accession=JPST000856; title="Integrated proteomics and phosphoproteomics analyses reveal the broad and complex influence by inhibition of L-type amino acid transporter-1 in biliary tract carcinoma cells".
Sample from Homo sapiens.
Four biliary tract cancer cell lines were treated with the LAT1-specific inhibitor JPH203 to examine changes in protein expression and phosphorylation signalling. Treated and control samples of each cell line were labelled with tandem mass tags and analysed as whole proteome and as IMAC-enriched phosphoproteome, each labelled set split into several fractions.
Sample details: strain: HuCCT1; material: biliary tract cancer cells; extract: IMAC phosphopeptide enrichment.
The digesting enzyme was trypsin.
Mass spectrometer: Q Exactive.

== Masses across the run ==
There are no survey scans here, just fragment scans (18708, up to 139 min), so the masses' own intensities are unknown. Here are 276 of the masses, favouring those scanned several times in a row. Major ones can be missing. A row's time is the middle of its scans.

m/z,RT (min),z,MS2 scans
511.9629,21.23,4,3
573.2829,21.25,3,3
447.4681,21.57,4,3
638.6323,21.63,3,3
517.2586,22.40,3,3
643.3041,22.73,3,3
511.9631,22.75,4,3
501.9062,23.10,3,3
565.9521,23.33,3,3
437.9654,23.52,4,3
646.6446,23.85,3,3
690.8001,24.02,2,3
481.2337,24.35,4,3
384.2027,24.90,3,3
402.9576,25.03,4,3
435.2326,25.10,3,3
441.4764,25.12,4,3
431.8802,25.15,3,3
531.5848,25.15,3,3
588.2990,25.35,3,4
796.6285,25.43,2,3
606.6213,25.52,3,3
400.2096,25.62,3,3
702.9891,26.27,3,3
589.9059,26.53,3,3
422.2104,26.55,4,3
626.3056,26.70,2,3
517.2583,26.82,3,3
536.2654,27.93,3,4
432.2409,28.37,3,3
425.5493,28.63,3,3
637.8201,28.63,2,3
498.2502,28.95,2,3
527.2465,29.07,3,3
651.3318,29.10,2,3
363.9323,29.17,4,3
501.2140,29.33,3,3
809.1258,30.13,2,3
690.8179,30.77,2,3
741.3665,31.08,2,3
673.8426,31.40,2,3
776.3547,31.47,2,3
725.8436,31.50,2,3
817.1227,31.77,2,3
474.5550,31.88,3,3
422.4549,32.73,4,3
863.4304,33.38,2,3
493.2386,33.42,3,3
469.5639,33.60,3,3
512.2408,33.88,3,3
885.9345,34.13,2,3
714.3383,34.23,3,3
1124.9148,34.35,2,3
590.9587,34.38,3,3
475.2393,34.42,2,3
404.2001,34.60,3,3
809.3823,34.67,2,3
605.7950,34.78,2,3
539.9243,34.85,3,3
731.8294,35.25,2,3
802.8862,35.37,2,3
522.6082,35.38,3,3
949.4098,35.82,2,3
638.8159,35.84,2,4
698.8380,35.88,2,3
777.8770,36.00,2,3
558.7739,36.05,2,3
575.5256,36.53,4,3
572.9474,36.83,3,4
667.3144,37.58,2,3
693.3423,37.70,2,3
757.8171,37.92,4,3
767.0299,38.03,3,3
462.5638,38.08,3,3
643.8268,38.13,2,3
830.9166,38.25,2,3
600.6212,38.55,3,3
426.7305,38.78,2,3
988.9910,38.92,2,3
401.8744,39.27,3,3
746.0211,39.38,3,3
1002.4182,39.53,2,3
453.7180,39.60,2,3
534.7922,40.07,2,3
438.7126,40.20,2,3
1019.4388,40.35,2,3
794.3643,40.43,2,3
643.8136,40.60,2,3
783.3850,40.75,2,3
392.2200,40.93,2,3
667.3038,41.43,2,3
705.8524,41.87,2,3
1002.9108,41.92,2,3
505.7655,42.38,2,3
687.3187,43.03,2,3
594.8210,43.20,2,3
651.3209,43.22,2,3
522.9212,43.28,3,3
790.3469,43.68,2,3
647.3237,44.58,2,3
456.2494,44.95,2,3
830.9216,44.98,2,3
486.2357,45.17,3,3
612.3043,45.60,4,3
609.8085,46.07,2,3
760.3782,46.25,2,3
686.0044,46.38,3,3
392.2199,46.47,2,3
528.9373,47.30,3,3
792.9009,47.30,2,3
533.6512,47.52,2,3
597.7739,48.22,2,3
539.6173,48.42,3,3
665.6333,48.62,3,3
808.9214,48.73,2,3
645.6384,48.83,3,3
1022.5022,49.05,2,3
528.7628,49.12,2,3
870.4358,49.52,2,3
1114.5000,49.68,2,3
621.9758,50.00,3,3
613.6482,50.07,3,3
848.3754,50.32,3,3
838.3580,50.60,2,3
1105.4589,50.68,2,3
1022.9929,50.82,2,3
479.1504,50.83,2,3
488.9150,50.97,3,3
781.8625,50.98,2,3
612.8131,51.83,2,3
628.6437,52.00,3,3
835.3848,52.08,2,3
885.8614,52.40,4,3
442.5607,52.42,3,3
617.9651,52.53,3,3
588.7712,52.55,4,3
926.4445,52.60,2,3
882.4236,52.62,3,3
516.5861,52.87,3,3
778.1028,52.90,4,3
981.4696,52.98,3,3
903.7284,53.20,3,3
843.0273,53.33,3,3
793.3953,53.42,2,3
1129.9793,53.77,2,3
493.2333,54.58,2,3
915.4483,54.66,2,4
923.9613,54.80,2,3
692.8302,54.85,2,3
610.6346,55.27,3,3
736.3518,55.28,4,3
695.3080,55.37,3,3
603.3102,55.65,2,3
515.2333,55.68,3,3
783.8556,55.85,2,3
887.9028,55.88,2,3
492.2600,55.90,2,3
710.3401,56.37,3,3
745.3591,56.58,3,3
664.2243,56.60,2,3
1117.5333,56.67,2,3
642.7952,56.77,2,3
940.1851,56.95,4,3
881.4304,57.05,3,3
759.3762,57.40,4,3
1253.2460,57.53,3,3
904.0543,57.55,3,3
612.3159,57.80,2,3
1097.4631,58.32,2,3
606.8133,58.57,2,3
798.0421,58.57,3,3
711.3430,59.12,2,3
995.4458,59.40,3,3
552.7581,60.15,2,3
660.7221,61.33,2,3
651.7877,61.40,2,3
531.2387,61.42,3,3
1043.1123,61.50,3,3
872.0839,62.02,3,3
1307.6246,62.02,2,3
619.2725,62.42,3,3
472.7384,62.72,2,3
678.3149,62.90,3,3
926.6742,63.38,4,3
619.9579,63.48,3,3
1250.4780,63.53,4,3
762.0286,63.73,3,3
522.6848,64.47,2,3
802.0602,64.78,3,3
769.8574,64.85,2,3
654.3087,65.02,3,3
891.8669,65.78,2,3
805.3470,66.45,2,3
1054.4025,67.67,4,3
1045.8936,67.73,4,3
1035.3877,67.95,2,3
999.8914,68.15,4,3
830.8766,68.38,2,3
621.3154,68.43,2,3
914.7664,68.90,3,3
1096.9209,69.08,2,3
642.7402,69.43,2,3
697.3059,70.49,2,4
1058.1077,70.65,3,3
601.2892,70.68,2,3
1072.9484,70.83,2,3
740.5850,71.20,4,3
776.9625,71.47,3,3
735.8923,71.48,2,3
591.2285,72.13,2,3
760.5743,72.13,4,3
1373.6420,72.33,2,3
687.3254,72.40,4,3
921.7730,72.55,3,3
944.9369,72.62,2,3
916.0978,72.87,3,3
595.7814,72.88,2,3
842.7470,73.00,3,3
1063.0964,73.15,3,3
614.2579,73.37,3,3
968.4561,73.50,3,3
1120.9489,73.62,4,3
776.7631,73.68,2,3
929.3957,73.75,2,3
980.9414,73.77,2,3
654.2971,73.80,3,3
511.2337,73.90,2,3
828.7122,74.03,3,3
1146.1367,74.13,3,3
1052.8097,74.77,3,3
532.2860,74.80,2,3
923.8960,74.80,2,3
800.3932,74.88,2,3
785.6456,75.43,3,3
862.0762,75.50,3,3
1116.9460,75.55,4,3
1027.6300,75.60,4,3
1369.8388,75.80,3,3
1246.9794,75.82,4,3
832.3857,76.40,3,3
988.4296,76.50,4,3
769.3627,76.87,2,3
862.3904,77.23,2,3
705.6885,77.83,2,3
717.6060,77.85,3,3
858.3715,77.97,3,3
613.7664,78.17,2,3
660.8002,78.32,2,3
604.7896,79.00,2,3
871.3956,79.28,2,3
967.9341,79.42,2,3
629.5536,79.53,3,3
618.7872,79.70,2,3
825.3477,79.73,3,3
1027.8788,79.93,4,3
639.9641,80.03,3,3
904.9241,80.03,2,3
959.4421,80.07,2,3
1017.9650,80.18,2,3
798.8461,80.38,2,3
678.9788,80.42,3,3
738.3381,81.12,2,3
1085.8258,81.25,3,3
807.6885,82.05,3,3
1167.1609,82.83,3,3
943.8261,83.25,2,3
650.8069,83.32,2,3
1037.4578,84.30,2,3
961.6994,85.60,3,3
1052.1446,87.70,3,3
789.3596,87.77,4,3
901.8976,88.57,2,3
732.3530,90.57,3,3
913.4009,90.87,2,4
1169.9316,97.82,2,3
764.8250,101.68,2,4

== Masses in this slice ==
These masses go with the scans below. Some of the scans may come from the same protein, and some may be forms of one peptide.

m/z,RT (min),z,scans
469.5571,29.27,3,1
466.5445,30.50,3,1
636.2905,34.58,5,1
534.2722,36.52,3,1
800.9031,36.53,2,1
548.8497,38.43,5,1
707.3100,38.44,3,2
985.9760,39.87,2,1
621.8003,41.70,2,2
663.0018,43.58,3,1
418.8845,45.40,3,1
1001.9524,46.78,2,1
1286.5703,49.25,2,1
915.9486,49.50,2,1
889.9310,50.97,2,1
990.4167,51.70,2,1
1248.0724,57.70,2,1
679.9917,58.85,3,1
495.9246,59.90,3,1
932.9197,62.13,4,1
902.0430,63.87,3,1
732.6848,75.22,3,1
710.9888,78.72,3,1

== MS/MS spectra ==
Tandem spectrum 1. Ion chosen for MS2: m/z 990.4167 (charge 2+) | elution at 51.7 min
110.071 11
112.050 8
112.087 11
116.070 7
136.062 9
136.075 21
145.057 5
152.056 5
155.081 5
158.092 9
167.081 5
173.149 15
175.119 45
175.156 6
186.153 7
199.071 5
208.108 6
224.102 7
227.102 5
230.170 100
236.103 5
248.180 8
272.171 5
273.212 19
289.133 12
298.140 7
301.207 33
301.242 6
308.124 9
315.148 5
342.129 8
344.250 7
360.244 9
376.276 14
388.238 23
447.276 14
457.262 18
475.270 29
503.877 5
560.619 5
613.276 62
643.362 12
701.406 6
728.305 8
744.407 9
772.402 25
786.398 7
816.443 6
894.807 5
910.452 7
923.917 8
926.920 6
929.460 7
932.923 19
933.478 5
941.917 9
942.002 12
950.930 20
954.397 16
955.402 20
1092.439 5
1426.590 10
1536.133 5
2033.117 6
Assigned peaks:
- 112.087: imm. R-NH3
- 136.075: imm. Y
- 158.092: y1-NH3
- 175.119: y1
- 227.102: internal-PE
- 230.170: cleaved tag
- 273.212: a1
- 289.133: y2-NH3
- 298.140: internal-PAE
- 301.207: b1
- 308.124: internal-SGY
- 342.129: internal-PED
- 360.244: a2
- 388.238: b2
- 447.276: a3
- 457.262: b3-H2O
- 475.270: b3
- 613.276: y5
- 643.362: b5
- 728.305: y6
- 744.407: a6
- 772.402: b6
- 954.397: y8
Best hit: [TMT6plex]-ASSPAESS[Phospho]PEDSGYMR, probable, 85% or [TMT6plex]-ASSPAES[Phospho]SPEDSGYMR, unlikely, 15%
Positional isomers that this scan does not fully resolve.

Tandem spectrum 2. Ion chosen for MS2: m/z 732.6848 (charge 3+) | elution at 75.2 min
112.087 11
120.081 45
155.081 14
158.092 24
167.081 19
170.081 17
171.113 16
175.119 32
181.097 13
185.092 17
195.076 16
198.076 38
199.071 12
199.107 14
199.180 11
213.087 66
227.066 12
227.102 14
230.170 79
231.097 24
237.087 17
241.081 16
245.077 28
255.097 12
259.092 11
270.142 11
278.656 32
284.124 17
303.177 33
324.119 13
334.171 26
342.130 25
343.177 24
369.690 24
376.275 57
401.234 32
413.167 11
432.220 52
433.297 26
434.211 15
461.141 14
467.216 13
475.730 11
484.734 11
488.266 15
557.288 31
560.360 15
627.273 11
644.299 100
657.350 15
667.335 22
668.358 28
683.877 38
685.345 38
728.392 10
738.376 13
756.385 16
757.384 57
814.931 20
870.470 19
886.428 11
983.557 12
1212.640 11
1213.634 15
Assigned peaks:
- 112.087: imm. R-NH3
- 158.092: y1-NH3
- 175.119: y1
- 230.170: cleaved tag
- 303.177: y3
- 324.119: internal-PDE-H2O
- 342.130: internal-PDE
- 401.234: b3
- 413.167: internal-PDEA
- 432.220: y4
- 488.266: b4
- 557.288: b5-H3PO4
- 627.273: y6-NH3
- 644.299: y6
- 685.345: b6-H3PO4
- 756.385: b7-H3PO4
- 757.384: y7
- 870.470: y8
- 983.557: y9
- 1213.634: y11
Best hit: [TMT6plex]-GGGSS[Phospho]QAETELLIPDEAGR, probable, 95%

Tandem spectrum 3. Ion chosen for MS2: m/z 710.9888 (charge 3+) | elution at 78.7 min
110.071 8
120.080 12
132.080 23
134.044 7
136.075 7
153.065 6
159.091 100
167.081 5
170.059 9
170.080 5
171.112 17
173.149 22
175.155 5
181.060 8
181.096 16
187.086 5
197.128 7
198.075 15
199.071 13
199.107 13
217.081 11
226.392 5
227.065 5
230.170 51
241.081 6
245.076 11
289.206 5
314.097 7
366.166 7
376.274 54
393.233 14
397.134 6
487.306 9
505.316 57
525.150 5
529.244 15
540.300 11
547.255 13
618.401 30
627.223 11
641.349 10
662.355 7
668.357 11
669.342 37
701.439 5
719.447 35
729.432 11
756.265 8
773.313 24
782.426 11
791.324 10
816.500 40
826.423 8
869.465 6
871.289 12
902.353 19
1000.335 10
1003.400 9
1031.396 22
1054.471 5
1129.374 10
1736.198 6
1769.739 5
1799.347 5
Assigned peaks:
- 159.091: imm. W
- 171.112: internal-PT-CO
- 181.096: internal-PT-H2O
- 199.107: internal-PT
- 217.081: internal-DE-CO
- 227.065: internal-DE-H2O
- 230.170: cleaved tag
- 245.076: internal-DE
- 376.274: y1
- 487.306: y2-H2O
- 505.316: y2
- 529.244: b3-H3PO4
- 618.401: y3
- 627.223: b3
- 701.439: y4-H2O
- 719.447: y4
- 756.265: b4
- 773.313: b5-H3PO4
- 816.500: y5
- 871.289: b5
- 902.353: b6-H3PO4
- 1000.335: b6
- 1031.396: b7-H3PO4
- 1129.374: b7
Best hit: [TMT6plex]-S[Phospho]DDEDEEWPTLEK[TMT6plex], confident, 99%

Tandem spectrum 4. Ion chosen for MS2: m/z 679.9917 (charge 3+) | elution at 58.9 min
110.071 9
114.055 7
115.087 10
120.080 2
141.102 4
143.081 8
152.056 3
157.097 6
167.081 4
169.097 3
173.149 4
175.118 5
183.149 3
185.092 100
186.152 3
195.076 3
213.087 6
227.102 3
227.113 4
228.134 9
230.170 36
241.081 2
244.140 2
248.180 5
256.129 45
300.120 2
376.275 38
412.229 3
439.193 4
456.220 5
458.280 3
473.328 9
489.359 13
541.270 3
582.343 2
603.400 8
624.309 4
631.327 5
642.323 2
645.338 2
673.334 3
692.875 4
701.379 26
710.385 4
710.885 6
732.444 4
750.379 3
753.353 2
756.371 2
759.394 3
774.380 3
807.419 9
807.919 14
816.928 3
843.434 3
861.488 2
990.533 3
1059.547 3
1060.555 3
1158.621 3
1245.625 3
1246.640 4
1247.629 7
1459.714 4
Assigned peaks:
- 114.055: b1
- 115.087: internal-AA-CO
- 141.102: internal-AP-CO
- 143.081: internal-AA
- 157.097: a2
- 167.081: b2-H2O
- 169.097: internal-AP
- 185.092: b2
- 213.087: internal-PD
- 228.134: a3
- 230.170: cleaved tag
- 244.140: internal-SR
- 256.129: b3
- 300.120: internal-PDS
- 376.275: y1
- 456.220: internal-PDSR
- 489.359: y2
- 603.400: y3
- 701.379: y10-H3PO4^2
- 732.444: y4
- 807.419: y12-H3PO4^2
- 807.919: y12-H3PO4^2 13C
- 861.488: y5
- 990.533: y6
- 1059.547: y7-H3PO4
- 1060.555: y7-H3PO4 13C
- 1158.621: y8-H3PO4
Best hit: [Acetyl]-AAAAPDSRVS[Phospho]EEENLK[TMT6plex], likely, 80% or [Acetyl]-AAAAPDS[Phospho]RVSEEENLK[TMT6plex], unlikely, 15%
Positional isomers that this scan does not fully resolve.

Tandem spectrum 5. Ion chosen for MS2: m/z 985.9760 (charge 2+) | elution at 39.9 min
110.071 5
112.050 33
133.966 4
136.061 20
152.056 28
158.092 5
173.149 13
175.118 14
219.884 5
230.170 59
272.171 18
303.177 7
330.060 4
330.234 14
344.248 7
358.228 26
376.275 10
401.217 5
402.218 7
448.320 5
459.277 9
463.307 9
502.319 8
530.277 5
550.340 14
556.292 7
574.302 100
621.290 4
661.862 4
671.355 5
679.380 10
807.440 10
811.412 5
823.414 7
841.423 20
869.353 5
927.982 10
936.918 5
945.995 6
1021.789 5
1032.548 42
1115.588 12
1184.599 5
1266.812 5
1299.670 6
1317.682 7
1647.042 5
Assigned peaks:
- 230.170: cleaved tag
- 330.234: a1
- 358.228: b1
- 376.275: y1
- 459.277: b2
- 463.307: y2
- 550.340: y3
- 556.292: b3-H2O
- 574.302: b3
- 671.355: b4
- 679.380: y4
- 807.440: y5
- 841.423: b6-H3PO4
- 1032.548: y7
- 1115.588: y8-H3PO4
- 1299.670: y10-H3PO4
Best hit: [TMT6plex]-QTDPST[Phospho]PQQESSK[TMT6plex], probable, 90% or [TMT6plex]-QTDPS[Phospho]TPQQESSK[TMT6plex], unlikely, 10%
Positional isomers that this scan does not fully resolve.

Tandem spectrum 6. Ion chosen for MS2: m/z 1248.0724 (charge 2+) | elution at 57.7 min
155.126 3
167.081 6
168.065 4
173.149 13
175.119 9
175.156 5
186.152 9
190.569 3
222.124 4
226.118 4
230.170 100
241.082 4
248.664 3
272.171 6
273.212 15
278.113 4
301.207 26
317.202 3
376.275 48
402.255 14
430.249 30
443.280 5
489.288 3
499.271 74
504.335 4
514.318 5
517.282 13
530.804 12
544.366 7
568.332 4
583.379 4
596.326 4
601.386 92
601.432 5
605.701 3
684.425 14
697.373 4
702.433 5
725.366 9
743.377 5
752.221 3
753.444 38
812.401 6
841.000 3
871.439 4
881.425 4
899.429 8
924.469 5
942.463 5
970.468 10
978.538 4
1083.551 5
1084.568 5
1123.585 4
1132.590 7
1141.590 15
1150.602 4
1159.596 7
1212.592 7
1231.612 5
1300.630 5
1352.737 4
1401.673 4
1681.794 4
Assigned peaks:
- 226.118: internal-PQ
- 230.170: cleaved tag
- 273.212: a1
- 301.207: b1
- 376.275: y1
- 402.255: a2
- 430.249: b2
- 489.288: a3
- 499.271: b3-H2O
- 504.335: y2
- 517.282: b3
- 583.379: y3-H2O
- 596.326: b4-H2O
- 601.386: y3
- 684.425: y4-H2O
- 702.433: y4
- 725.366: b5-H2O
- 743.377: b5
- 812.401: b6-H3PO4
- 899.429: b7-H3PO4
- 970.468: b8-H3PO4
- 1083.551: b9-H3PO4
- 1212.592: b10-H3PO4
Best hit: [TMT6plex]-AESPES[Phospho]SAIESTQS[Phospho]TPQK[TMT6plex], unlikely, 25% or [TMT6plex]-AESPES[Phospho]SAIESTQST[Phospho]PQK[TMT6plex], unlikely, 20% or [TMT6plex]-AESPESS[Phospho]AIESTQS[Phospho]TPQK[TMT6plex], unlikely, 10% or [TMT6plex]-AESPESS[Phospho]AIESTQST[Phospho]PQK[TMT6plex], unlikely, 10%
Positional isomers that this scan does not fully resolve.

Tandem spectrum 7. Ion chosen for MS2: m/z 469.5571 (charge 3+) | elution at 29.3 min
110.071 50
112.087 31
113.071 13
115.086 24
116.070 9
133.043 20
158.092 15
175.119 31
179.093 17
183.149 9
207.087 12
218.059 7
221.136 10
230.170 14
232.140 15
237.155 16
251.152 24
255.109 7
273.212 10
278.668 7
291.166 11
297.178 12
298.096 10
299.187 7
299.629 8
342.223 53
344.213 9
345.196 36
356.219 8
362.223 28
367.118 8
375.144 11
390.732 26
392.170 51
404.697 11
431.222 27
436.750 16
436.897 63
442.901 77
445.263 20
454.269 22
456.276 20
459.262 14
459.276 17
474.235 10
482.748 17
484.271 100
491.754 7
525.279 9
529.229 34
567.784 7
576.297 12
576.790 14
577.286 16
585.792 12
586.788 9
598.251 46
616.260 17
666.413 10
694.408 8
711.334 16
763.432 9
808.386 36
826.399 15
Assigned peaks:
- 110.071: imm. H
- 112.087: imm. R-NH3
- 133.043: imm. C(cam)
- 158.092: y1-NH3
- 175.119: y1
- 218.059: internal-C[Carbamidomethyl]G
- 230.170: cleaved tag
- 232.140: y2
- 251.152: b2^2
- 291.166: b3-NH3^2
- 298.096: internal-HC[Carbamidomethyl]
- 299.629: y5-H3PO4^2
- 345.196: b1
- 356.219: b4^2
- 375.144: y3-NH3
- 390.732: b5-H3PO4^2
- 392.170: y3
- 404.697: y7-H3PO4^2
- 436.897: precursor-H3PO4^3
- 459.262: b6-H3PO4^2
- 482.748: y8-H3PO4^2
- 484.271: b2-NH3
- 529.229: y4
- 567.784: b8-H3PO4^2
- 598.251: y5-H3PO4
- 694.408: b4-NH3
- 711.334: y6-H3PO4
- 808.386: y7-H3PO4
Best hit: [TMT6plex]-DRPLS[Phospho]HC[Carbamidomethyl]GR, confident, 99%

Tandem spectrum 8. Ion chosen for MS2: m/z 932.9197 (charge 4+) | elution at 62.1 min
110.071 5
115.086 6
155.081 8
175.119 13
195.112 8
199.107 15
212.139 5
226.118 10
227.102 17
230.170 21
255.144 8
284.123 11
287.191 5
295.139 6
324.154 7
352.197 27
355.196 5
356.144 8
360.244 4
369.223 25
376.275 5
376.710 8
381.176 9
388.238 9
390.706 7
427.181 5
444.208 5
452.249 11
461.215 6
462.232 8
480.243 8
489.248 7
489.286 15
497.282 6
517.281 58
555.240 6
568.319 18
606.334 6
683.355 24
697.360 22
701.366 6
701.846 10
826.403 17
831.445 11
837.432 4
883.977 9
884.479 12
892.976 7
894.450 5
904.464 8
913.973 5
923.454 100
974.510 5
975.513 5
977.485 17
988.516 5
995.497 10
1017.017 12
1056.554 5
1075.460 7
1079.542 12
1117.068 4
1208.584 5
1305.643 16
Assigned peaks:
- 155.081: internal-PG
- 175.119: y1
- 195.112: internal-PP
- 199.107: internal-EP-CO
- 226.118: internal-PQ
- 227.102: internal-EP
- 230.170: cleaved tag
- 255.144: y2-NH3
- 284.123: internal-PEG
- 287.191: b1
- 324.154: internal-PPE
- 352.197: y3-NH3
- 356.144: internal-PEE
- 360.244: a2
- 369.223: y3
- 381.176: internal-GPPE
- 388.238: b2
- 427.181: internal-PEEA
- 462.232: y8^2
- 480.243: internal-PPEGV
- 489.286: a3
- 497.282: y4
- 517.281: b3
- 555.240: internal-PEEAQ
- 568.319: y5
- 683.355: b5-H3PO4
- 697.360: y6
- 701.846: y13^2
- 826.403: y7
- 837.432: b7-H3PO4
- 894.450: b8-H3PO4
- 923.454: y8
- 1075.460: b9-H3PO4
- 1079.542: y10
- 1117.068: y22-H3PO4^2
- 1208.584: y11
- 1305.643: y12
Best hit: [TMT6plex]-GTEPS[Phospho]PGGT[Phospho]PQPSRPVS[Phospho]PAGPPEGVPEEAQPPR, possible, 60% or [TMT6plex]-GTEPS[Phospho]PGGTPQPS[Phospho]RPVS[Phospho]PAGPPEGVPEEAQPPR, unlikely, 20% or [TMT6plex]-GTEPS[Phospho]PGGT[Phospho]PQPS[Phospho]RPVSPAGPPEGVPEEAQPPR, unlikely, 15%
Positional isomers that this scan does not fully resolve.

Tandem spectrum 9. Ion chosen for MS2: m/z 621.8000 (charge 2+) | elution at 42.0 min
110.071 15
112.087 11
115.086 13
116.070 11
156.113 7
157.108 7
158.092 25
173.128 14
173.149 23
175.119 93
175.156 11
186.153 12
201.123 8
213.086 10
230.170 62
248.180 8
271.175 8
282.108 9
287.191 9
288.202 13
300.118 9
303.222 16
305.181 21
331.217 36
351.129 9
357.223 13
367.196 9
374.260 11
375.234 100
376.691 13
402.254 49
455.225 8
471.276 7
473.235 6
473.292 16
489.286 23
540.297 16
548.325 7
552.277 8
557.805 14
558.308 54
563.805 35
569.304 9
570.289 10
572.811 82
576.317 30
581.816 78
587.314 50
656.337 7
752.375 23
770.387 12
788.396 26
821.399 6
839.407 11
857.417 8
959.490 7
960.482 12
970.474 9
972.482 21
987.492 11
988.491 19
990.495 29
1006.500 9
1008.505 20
Assigned peaks:
- 112.087: imm. R-NH3
- 157.108: y1-H2O
- 158.092: y1-NH3
- 173.128: internal-SL-CO
- 175.119: y1
- 201.123: internal-SL
- 213.086: internal-PD
- 230.170: cleaved tag
- 271.175: y2-NH3
- 282.108: internal-PDS-H2O
- 288.202: y2
- 300.118: internal-PDS
- 303.222: a1
- 331.217: b1
- 357.223: y3-H2O
- 374.260: a2
- 375.234: y3
- 402.254: b2
- 471.276: b3-H2O
- 473.235: y4-NH3
- 489.286: b3
- 558.308: b4-H3PO4
- 569.304: y5-H2O
- 570.289: y5-NH3
- 572.811: precursor-H3PO4^2
- 587.314: y5
- 656.337: y6-H3PO4
- 770.387: b6-H3PO4
- 857.417: b7-H3PO4
Best hit: [TMT6plex]-TASS[Phospho]PDSLR, confident, 98%

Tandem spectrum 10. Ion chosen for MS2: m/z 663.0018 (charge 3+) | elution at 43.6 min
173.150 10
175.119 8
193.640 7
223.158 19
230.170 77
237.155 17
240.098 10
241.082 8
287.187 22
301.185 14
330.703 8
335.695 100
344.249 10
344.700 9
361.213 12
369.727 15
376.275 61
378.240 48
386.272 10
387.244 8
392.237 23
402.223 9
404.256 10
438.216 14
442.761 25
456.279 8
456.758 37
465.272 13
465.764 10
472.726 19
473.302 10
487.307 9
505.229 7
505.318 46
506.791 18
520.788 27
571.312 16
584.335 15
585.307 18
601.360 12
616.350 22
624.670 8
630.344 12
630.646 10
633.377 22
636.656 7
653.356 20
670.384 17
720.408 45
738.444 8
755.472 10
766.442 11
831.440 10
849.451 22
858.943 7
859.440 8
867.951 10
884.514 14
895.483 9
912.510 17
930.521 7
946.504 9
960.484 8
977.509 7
Assigned peaks:
- 193.640: b1^2
- 230.170: cleaved tag
- 237.155: b2^2
- 301.185: b3^2
- 335.695: b4-H3PO4^2
- 376.275: y1
- 386.272: b1
- 392.237: b5-H3PO4^2
- 456.279: b2-NH3
- 456.758: b6-H3PO4^2
- 473.302: b2
- 487.307: y2-H2O
- 505.318: y2
- 520.788: b7-H3PO4^2
- 584.335: b3-NH3
- 585.307: b8-H3PO4^2
- 601.360: b3
- 616.350: y3-NH3
- 630.344: precursor-H3PO4^3
- 633.377: y3
- 670.384: b4-H3PO4
- 720.408: y4
- 831.440: y5-H2O
- 849.451: y5
- 912.510: b6-H3PO4
- 960.484: y6-NH3
- 977.509: y6
Best hit: [TMT6plex]-RSQS[Phospho]IEQESQEK[TMT6plex], confident, 99%

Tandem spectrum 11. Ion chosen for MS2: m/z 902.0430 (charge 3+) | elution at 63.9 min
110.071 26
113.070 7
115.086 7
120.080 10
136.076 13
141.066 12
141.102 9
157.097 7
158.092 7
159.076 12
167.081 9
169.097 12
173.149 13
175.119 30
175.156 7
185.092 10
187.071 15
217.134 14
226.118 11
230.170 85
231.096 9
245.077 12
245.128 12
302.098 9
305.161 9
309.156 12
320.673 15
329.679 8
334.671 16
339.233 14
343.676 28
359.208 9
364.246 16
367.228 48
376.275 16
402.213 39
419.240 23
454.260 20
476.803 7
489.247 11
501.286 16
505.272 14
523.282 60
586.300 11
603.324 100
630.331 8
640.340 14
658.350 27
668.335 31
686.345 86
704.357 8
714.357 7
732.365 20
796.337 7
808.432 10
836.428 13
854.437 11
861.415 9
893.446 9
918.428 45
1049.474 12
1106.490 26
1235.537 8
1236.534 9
Assigned peaks:
- 110.071: imm. H
- 120.080: imm. F
- 136.076: imm. Y
- 141.066: internal-GT-H2O
- 141.102: internal-PA-CO
- 157.097: internal-PS-CO
- 158.092: y1-NH3
- 159.076: internal-GT
- 167.081: internal-PS-H2O
- 169.097: internal-PA
- 175.119: y1
- 185.092: internal-PS
- 187.071: internal-EG
- 226.118: internal-PAG
- 230.170: cleaved tag
- 231.096: internal-TE
- 245.077: internal-ED
- 245.128: y4-NH3^2
- 302.098: internal-DEG
- 305.161: y2-NH3
- 339.233: a1
- 343.676: b4-H3PO4^2
- 367.228: b1
- 402.213: y3-NH3
- 419.240: y3
- 454.260: b2
- 489.247: y4-NH3
- 523.282: b3-H3PO4
- 586.300: y5-NH3
- 603.324: y5
- 686.345: b4-H3PO4
- 714.357: y6-H2O
- 732.365: y6
- 854.437: b6-H3PO4
- 861.415: y7
- 918.428: y8
- 1049.474: y9
- 1106.490: y10
- 1235.537: y11
- 1236.534: y11 13C
Best hit: [TMT6plex]-HSS[Phospho]YPAGTEDDEGMGEEPSPFR, possible, 60% or [TMT6plex]-HSSYPAGT[Phospho]EDDEGMGEEPSPFR, unlikely, 35%
Positional isomers that this scan does not fully resolve.

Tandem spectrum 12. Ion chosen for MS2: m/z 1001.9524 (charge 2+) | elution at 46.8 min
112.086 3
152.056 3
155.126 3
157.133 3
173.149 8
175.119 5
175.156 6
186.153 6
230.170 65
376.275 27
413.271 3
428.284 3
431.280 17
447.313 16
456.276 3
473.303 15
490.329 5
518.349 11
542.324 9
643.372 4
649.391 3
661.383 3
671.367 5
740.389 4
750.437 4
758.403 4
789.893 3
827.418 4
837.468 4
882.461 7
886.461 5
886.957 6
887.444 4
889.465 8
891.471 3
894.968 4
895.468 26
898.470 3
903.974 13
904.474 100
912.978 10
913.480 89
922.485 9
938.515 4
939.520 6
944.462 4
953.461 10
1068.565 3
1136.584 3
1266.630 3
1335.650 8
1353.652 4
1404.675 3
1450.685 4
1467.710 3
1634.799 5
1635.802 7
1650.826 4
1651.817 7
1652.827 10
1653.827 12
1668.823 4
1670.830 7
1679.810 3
Assigned peaks:
- 112.086: imm. R-NH3
- 230.170: cleaved tag
- 376.275: y1
- 447.313: y2
- 456.276: b2-NH3
- 473.303: b2
- 518.349: y3
- 542.324: b3-H3PO4
- 649.391: y4
- 671.367: b4-H3PO4
- 750.437: y5
- 758.403: b5-H3PO4
- 837.468: y6
- 887.444: b6-H3PO4
- 1136.584: y9-H3PO4
Best hit: [TMT6plex]-SRS[Phospho]ESET[Phospho]STMAAK[TMT6plex], likely, 70% or [TMT6plex]-SRS[Phospho]ES[Phospho]ETSTMAAK[TMT6plex], unlikely, 15%
Positional isomers that this scan does not fully resolve.

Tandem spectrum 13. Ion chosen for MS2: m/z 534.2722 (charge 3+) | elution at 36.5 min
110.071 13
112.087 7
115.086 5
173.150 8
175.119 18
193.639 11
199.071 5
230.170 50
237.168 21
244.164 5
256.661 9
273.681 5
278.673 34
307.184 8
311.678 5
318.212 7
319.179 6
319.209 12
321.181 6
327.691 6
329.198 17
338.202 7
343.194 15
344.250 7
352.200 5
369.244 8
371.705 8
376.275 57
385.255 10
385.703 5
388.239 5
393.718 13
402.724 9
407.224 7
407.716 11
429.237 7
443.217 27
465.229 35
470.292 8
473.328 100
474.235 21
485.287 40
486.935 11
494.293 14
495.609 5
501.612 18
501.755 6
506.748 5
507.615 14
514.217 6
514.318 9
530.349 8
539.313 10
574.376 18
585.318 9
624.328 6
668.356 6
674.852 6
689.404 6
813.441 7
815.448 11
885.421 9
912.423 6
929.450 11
Assigned peaks:
- 112.087: imm. R-NH3
- 193.639: b1^2
- 230.170: cleaved tag
- 237.168: y2^2
- 244.164: b2^2
- 278.673: b3-H3PO4^2
- 343.194: b4-H3PO4^2
- 376.275: y1
- 407.716: b5-H3PO4^2
- 465.229: b6-H3PO4^2
- 470.292: b2-NH3
- 473.328: y2
- 501.612: precursor-H3PO4^3
- 514.217: b6^2
- 574.376: y3
- 689.404: y4
- 929.450: b6-H3PO4
Best hit: [TMT6plex]-RTS[Phospho]EEDTPK[TMT6plex], confident, 98%

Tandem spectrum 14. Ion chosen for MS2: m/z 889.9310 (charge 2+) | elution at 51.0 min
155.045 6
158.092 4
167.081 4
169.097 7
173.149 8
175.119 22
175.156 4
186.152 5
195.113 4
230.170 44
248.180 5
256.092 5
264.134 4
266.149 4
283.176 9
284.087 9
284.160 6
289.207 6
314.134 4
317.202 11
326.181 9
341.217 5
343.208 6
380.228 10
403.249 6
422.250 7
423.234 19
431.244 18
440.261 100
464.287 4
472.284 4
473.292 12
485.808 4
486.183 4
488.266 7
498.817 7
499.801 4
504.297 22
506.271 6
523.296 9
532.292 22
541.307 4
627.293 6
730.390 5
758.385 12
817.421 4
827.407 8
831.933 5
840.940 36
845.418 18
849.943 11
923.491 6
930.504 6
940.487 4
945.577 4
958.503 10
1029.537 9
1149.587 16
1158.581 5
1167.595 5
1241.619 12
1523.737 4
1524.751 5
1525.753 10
Assigned peaks:
- 158.092: y1-NH3
- 169.097: internal-PA
- 175.119: y1
- 195.113: internal-PP
- 230.170: cleaved tag
- 266.149: internal-PPA
- 289.207: a1
- 314.134: internal-PES
- 317.202: b1
- 326.181: y3-NH3
- 343.208: y3
- 403.249: a2
- 422.250: y4-H2O
- 423.234: y4-NH3
- 431.244: b2
- 440.261: y4
- 504.297: a3
- 523.296: y5-H3PO4
- 532.292: b3
- 627.293: internal-PESIAE
- 730.390: a5
- 758.385: b5
- 817.421: a6
- 827.407: b6-H2O
- 840.940: precursor-H3PO4^2
- 845.418: b6
- 923.491: y9-H3PO4
- 930.504: a7
- 940.487: b7-H2O
- 958.503: b7
- 1029.537: b8
- 1149.587: y11-H3PO4
- 1158.581: b9
- 1241.619: b10-H3PO4
Best hit: [TMT6plex]-SNTPESIAET[Phospho]PPAR, confident, 99%

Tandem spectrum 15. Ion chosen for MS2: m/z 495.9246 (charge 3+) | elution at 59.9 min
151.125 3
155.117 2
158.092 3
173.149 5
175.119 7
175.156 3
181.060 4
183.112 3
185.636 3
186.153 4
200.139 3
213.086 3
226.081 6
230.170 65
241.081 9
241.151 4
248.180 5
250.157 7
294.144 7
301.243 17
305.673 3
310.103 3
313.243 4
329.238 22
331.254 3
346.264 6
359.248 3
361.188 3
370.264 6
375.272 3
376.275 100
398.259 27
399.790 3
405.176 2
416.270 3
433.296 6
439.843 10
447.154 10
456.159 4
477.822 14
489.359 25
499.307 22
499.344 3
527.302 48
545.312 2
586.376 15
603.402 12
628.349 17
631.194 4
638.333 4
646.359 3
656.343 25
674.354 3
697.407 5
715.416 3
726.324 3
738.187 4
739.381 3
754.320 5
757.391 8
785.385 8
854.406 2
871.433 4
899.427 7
Assigned peaks:
- 230.170: cleaved tag
- 301.243: a1
- 329.238: b1
- 359.248: y1-NH3
- 376.275: y1
- 398.259: b2-H3PO4
- 489.359: y2
- 527.302: b3-H3PO4
- 586.376: y3-NH3
- 603.402: y3
- 656.343: b4-H3PO4
- 715.416: y4-NH3
- 726.324: a4
- 754.320: b4
- 785.385: b5-H3PO4
- 899.427: b6-H3PO4
Best hit: [TMT6plex]-VS[Phospho]EEENLK[TMT6plex], confident, 99%

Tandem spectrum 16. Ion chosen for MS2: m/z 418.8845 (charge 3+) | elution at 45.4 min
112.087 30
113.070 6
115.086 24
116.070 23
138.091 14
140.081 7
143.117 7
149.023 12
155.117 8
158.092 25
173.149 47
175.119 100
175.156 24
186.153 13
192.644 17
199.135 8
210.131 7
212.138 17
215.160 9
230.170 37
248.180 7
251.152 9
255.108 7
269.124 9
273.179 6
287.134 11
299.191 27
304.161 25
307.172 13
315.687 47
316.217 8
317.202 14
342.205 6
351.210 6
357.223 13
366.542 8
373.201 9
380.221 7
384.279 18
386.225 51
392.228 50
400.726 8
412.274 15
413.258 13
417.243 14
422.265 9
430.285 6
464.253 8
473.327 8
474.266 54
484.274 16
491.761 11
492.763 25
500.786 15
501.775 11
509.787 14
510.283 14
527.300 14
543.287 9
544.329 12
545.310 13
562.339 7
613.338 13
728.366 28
Assigned peaks:
- 112.087: imm. R-NH3
- 158.092: y1-NH3
- 175.119: y1
- 230.170: cleaved tag
- 287.134: y2-NH3
- 304.161: y2
- 307.172: y5-NH3^2
- 315.687: y5^2
- 342.205: b4-H3PO4^2
- 373.201: y6^2
- 386.225: precursor-H3PO4^3
- 412.274: b2-H3PO4
- 417.243: y3
- 474.266: y4
- 527.300: b3-H3PO4
- 613.338: y5-NH3
- 728.366: y6-NH3
Best hit: [TMT6plex]-S[Phospho]IDRGLER, confident, 99%

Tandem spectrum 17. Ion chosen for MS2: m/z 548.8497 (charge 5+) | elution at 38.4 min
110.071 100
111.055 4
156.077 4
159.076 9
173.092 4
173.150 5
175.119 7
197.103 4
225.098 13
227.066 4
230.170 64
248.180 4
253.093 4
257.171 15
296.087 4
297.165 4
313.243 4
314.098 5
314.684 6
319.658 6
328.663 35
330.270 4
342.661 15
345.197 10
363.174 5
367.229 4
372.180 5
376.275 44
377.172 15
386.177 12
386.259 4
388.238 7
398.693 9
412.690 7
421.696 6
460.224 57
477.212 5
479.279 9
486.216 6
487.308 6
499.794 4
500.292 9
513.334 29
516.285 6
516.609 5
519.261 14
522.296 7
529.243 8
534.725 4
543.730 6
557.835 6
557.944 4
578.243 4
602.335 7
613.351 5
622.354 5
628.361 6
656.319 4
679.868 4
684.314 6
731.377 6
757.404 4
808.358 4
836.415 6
Assigned peaks:
- 110.071: imm. H
- 159.076: internal-SA
- 197.103: internal-SH-CO
- 225.098: internal-SH
- 230.170: cleaved tag
- 253.093: internal-DH
- 257.171: y2^2
- 314.684: y3^2
- 342.661: b4^2
- 345.197: b1
- 376.275: y1
- 377.172: b5-H2O^2
- 386.177: b5^2
- 412.690: b6-H2O^2
- 421.696: b6^2
- 460.224: b2
- 477.212: b7-H2O^2
- 486.216: b7^2
- 487.308: internal-EK[TMT6plex]
- 513.334: y2
- 519.261: a3
- 529.243: b3-H2O
- 534.725: b8-H2O^2
- 543.730: b8^2
- 557.835: y5^2
- 578.243: b9-H3PO4^2
- 602.335: internal-DEK[TMT6plex]
- 613.351: y6-H2O^2
- 622.354: y6^2
- 628.361: y3
- 656.319: a4
- 679.868: y7^2
- 684.314: b4
- 731.377: internal-EDEK[TMT6plex]
- 757.404: y4
- 836.415: y10-H3PO4^2
Best hit: [TMT6plex]-DDSHSAEDS[Phospho]EDEK[TMT6plex]EDHK[TMT6plex], likely, 75% or [TMT6plex]-DDSHS[Phospho]AEDSEDEK[TMT6plex]EDHK[TMT6plex], unlikely, 20%
Positional isomers that this scan does not fully resolve.

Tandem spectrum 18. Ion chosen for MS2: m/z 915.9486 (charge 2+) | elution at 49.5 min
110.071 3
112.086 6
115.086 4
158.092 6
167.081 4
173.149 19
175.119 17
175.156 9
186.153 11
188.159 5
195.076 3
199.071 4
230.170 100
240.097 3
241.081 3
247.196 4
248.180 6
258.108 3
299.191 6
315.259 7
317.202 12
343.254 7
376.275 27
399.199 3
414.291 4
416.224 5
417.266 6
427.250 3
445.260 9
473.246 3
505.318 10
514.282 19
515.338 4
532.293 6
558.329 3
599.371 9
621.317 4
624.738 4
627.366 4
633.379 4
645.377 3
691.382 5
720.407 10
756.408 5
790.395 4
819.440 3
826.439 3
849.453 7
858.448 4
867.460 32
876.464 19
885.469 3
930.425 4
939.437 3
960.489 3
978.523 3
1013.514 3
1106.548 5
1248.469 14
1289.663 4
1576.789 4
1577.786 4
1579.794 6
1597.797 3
Relative to scan 10, this peptide measures about 156.10 Da lighter. Shared peaks include that scan's y1, y2, y3, y4 and y5. Moved by the same mass: that scan's b2 to 317.202 (b1 here), b3 to 445.260 (b2 here).
Assigned peaks:
- 230.170: cleaved tag
- 317.202: b1
- 376.275: y1
- 416.224: y5-H2O^2
- 417.266: a2
- 427.250: b2-H2O
- 445.260: b2
- 505.318: y2
- 514.282: b3-H3PO4
- 627.366: b4-H3PO4
- 633.379: y3
- 720.407: y4
- 756.408: b5-H3PO4
- 849.453: y5
- 960.489: y6-NH3
- 1013.514: b7-H3PO4
- 1106.548: y7
Best hit: [TMT6plex]-SQS[Phospho]IEQESQEK[TMT6plex], confident, 99%

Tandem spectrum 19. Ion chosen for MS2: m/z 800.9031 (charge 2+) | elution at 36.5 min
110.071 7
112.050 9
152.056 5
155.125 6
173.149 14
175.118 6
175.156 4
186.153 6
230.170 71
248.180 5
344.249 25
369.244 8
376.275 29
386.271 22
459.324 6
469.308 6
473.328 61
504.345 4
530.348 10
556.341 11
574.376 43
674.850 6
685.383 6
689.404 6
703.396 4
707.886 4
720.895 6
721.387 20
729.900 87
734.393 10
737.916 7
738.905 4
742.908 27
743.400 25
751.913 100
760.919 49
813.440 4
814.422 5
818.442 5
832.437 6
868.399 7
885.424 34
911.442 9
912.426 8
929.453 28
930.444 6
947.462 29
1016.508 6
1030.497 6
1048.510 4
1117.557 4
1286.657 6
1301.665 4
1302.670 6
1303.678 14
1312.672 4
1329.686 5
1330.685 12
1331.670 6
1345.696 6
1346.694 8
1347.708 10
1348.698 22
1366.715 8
Assigned peaks:
- 230.170: cleaved tag
- 376.275: y1
- 386.271: b1
- 459.324: a2
- 469.308: b2-H2O
- 473.328: y2
- 556.341: b3-H2O
- 685.383: b4-H2O
- 703.396: b4
- 751.913: precursor-H3PO4^2
- 814.422: b5-H2O
- 832.437: b5
- 929.453: b6-H2O
- 930.444: b6-NH3
- 947.462: b6
- 1016.508: y7-H3PO4
- 1030.497: b7-H3PO4
- 1117.557: y8-H3PO4
Best hit: [TMT6plex]-RTSEEDT[Phospho]PK[TMT6plex], possible, 50% or [TMT6plex]-RTS[Phospho]EEDTPK[TMT6plex], unlikely, 35% or [TMT6plex]-RT[Phospho]SEEDTPK[TMT6plex], unlikely, 10%
Positional isomers that this scan does not fully resolve.

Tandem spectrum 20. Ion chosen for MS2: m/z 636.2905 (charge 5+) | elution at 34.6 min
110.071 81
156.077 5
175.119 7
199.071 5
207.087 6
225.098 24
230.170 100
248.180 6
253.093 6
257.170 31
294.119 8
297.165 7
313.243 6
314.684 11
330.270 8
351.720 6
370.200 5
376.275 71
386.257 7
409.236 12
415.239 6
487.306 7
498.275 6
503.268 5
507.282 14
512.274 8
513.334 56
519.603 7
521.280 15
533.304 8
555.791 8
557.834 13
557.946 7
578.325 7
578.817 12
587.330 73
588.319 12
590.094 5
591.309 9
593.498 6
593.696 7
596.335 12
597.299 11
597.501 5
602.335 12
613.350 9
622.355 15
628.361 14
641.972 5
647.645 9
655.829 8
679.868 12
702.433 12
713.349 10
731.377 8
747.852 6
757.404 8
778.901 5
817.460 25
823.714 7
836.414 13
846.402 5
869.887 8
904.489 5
Assigned peaks:
- 110.071: imm. H
- 207.087: internal-SH-H2O
- 225.098: internal-SH
- 230.170: cleaved tag
- 253.093: internal-DH
- 257.170: y2^2
- 314.684: y3^2
- 370.200: y4-H2O^2
- 376.275: y1
- 415.239: y6^3
- 487.306: internal-EK[TMT6plex]
- 513.334: y2
- 557.834: y5^2
- 602.335: internal-DEK[TMT6plex]
- 613.350: y6-H2O^2
- 622.355: y6^2
- 628.361: y3
- 679.868: y7^2
- 713.349: b9-H3PO4^2
- 731.377: internal-EDEK[TMT6plex]
- 757.404: y4
- 778.901: y9-H3PO4^2
- 836.414: y10-H3PO4^2
Best hit: [TMT6plex]-K[TMT6plex]DDSHS[Phospho]AEDS[Phospho]EDEK[TMT6plex]EDHK[TMT6plex], likely, 65% or [TMT6plex]-K[TMT6plex]DDS[Phospho]HSAEDS[Phospho]EDEK[TMT6plex]EDHK[TMT6plex], unlikely, 25%
Positional isomers that this scan does not fully resolve.

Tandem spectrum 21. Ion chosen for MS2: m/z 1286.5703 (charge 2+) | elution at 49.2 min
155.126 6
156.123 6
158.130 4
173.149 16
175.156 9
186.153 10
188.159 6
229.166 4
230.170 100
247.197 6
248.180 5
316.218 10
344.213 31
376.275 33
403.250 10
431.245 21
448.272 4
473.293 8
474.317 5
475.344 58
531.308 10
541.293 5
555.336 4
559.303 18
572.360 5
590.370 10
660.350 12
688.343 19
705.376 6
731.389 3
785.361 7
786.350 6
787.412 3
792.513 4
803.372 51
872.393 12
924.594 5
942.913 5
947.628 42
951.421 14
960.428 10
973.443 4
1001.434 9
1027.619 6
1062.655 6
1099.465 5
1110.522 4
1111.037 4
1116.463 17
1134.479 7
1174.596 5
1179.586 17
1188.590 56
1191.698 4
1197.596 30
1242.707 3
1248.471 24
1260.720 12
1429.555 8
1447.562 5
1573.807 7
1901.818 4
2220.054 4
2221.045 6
Assigned peaks:
- 230.170: cleaved tag
- 316.218: a1
- 344.213: b1
- 376.275: y1
- 403.250: a2
- 431.245: b2
- 473.293: internal-DK[TMT6plex]
- 475.344: y2
- 531.308: a3
- 541.293: b3-H2O
- 559.303: b3
- 572.360: y3-H2O
- 590.370: y3
- 660.350: a4
- 688.343: b4
- 785.361: b5-H2O
- 786.350: b5-NH3
- 803.372: b5
- 872.393: b6-H3PO4
- 947.628: y4
- 1001.434: b7-H3PO4
- 1062.655: y5
- 1116.463: b8-H3PO4
- 1191.698: y6
- 1260.720: y7-H3PO4
Best hit: [TMT6plex]-NSQEDS[Phospho]EDS[Phospho]EDK[TMT6plex]DVK[TMT6plex], confident, 99%

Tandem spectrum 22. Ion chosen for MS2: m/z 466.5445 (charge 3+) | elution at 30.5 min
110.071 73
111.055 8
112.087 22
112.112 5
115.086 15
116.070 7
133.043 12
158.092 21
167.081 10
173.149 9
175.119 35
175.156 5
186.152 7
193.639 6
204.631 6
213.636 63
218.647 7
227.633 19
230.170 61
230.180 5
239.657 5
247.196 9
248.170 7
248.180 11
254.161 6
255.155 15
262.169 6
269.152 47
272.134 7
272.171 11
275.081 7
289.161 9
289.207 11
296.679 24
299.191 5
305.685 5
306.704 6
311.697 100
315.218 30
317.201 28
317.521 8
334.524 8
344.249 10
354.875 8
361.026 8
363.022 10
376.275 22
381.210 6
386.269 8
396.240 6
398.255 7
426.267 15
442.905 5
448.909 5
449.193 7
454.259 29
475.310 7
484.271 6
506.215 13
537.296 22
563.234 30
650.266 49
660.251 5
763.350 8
Assigned peaks:
- 110.071: imm. H
- 112.087: imm. R-NH3
- 133.043: imm. C(cam)
- 158.092: y1-NH3
- 175.119: y1
- 227.633: b2^2
- 230.170: cleaved tag
- 269.152: b3-H3PO4^2
- 272.134: y3-NH3
- 275.081: internal-GGC[Carbamidomethyl]
- 289.161: y3
- 289.207: a1
- 317.201: b1
- 426.267: a2
- 449.193: y4
- 454.259: b2
- 506.215: y5
- 537.296: b3-H3PO4
- 563.234: y6
- 650.266: y7
- 763.350: y8
Best hit: [TMT6plex]-SHT[Phospho]LSGGC[Carbamidomethyl]GGR, confident, 99%

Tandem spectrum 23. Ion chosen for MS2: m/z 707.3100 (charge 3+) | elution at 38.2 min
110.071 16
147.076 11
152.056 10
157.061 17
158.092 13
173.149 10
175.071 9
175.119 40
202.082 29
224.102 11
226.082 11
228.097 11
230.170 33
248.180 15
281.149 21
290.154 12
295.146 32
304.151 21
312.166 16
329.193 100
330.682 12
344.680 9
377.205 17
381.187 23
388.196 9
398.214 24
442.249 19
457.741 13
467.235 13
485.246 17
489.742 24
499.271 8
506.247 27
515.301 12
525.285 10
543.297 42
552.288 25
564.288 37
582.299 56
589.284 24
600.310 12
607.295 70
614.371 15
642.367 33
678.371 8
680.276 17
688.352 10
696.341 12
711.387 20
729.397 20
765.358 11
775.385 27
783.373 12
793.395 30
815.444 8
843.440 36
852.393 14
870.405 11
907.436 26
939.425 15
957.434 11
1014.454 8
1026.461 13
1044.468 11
Assigned peaks:
- 147.076: internal-SS-CO
- 157.061: internal-SS-H2O
- 158.092: y1-NH3
- 175.071: internal-SS
- 175.119: y1
- 202.082: internal-SN
- 230.170: cleaved tag
- 312.166: y3-NH3
- 329.193: y3
- 377.205: b1
- 398.214: y4-H3PO4
- 442.249: b2-CH4SO
- 485.246: y5-H3PO4
- 506.247: b2
- 543.297: b3-CH4SO
- 582.299: y6-H3PO4
- 589.284: b3-H2O
- 607.295: b3
- 642.367: b4-CH4SO
- 680.276: y6
- 688.352: b4-H2O
- 696.341: y7-H3PO4
- 729.397: b5-CH4SO
- 775.385: b5-H2O
- 783.373: y8-H3PO4
- 793.395: b5
- 843.440: b6-CH4SO
- 870.405: y9-H3PO4
- 907.436: b6
- 957.434: y10-H3PO4
- 1044.468: y11-H3PO4
Best hit: [TMT6plex]-M[Oxidation]ETVSNASSSSNPSS[Phospho]PGR, confident, 98%

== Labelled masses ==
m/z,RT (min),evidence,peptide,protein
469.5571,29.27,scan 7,[TMT6plex]-DRPLS[Phospho]HC[Carbamidomethyl]GR,IRS2
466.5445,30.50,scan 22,[TMT6plex]-SHT[Phospho]LSGGC[Carbamidomethyl]GGR,IRS2
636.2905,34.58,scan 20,[TMT6plex]-K[TMT6plex]DDSHS[Phospho]AEDS[Phospho]EDEK[TMT6plex]EDHK[TMT6plex] (site uncertain),NUCKS1
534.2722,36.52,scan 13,[TMT6plex]-RTS[Phospho]EEDTPK[TMT6plex],ING5
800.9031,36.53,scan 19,[TMT6plex]-RTSEEDT[Phospho]PK[TMT6plex] (site uncertain),ING5
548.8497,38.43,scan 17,[TMT6plex]-DDSHSAEDS[Phospho]EDEK[TMT6plex]EDHK[TMT6plex] (site uncertain),NUCKS1
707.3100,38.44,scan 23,[TMT6plex]-M[Oxidation]ETVSNASSSSNPSS[Phospho]PGR,PDS5B
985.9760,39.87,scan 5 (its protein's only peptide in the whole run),[TMT6plex]-QTDPST[Phospho]PQQESSK[TMT6plex] (site uncertain),CDK13 (rests on one peptide)
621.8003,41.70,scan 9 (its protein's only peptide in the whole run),[TMT6plex]-TASS[Phospho]PDSLR,PLXNA1 (or a close relative) (rests on one peptide)
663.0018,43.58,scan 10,[TMT6plex]-RSQS[Phospho]IEQESQEK[TMT6plex],PRPF38B
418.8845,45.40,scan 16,[TMT6plex]-S[Phospho]IDRGLER,PRPF38B
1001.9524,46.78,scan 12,[TMT6plex]-SRS[Phospho]ESET[Phospho]STMAAK[TMT6plex] (site uncertain),ARK2N
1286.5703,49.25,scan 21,[TMT6plex]-NSQEDS[Phospho]EDS[Phospho]EDK[TMT6plex]DVK[TMT6plex],NUCKS1
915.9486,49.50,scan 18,[TMT6plex]-SQS[Phospho]IEQESQEK[TMT6plex],PRPF38B
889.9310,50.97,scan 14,[TMT6plex]-SNTPESIAET[Phospho]PPAR,IRS2
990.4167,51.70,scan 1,[TMT6plex]-ASSPAESS[Phospho]PEDSGYMR (site uncertain),IRS2
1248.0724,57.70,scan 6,[TMT6plex]-AESPES[Phospho]SAIESTQS[Phospho]TPQK[TMT6plex] (only a guess),"PDS5B, if the peptide is right"
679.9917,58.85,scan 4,[Acetyl]-AAAAPDSRVS[Phospho]EEENLK[TMT6plex] (site uncertain),RRP15
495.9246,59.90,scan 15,[TMT6plex]-VS[Phospho]EEENLK[TMT6plex],RRP15
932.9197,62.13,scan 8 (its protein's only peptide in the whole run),[TMT6plex]-GTEPS[Phospho]PGGT[Phospho]PQPSRPVS[Phospho]PAGPPEGVPEEAQPPR (site uncertain),BCL7C (rests on one peptide)
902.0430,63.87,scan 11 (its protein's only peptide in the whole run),[TMT6plex]-HSS[Phospho]YPAGTEDDEGMGEEPSPFR (site uncertain),BAD (rests on one peptide)
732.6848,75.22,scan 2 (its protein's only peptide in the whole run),[TMT6plex]-GGGSS[Phospho]QAETELLIPDEAGR,USP20 (rests on one peptide)
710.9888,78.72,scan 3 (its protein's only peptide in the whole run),[TMT6plex]-S[Phospho]DDEDEEWPTLEK[TMT6plex],BYSL (rests on one peptide)

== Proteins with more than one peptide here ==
- Scans 1, 7, 14 and 22: 4 peptides of Insulin receptor substrate 2 (IRS2, Q9Y4H2). These scans cover residues 402-412, 518-531, 546-554 and 729-744 of its 1338 residues.
- Scans 4 and 15: 2 peptides of RRP15-like protein (RRP15, Q9Y3B9). These scans cover residues 2-17 of its 282 residues.
- Scans 10, 16 and 18: 3 peptides of Pre-mRNA-splicing factor 38B (PRPF38B, Q5VTL8). These scans cover residues 320-327 and 526-537 of its 546 residues.
- Scans 17, 20 and 21: 3 peptides of Nuclear ubiquitous casein and cyclin-dependent kinase substrate 1 (NUCKS1, Q9H1E3). These scans cover residues 53-67 and 70-87 of its 243 residues.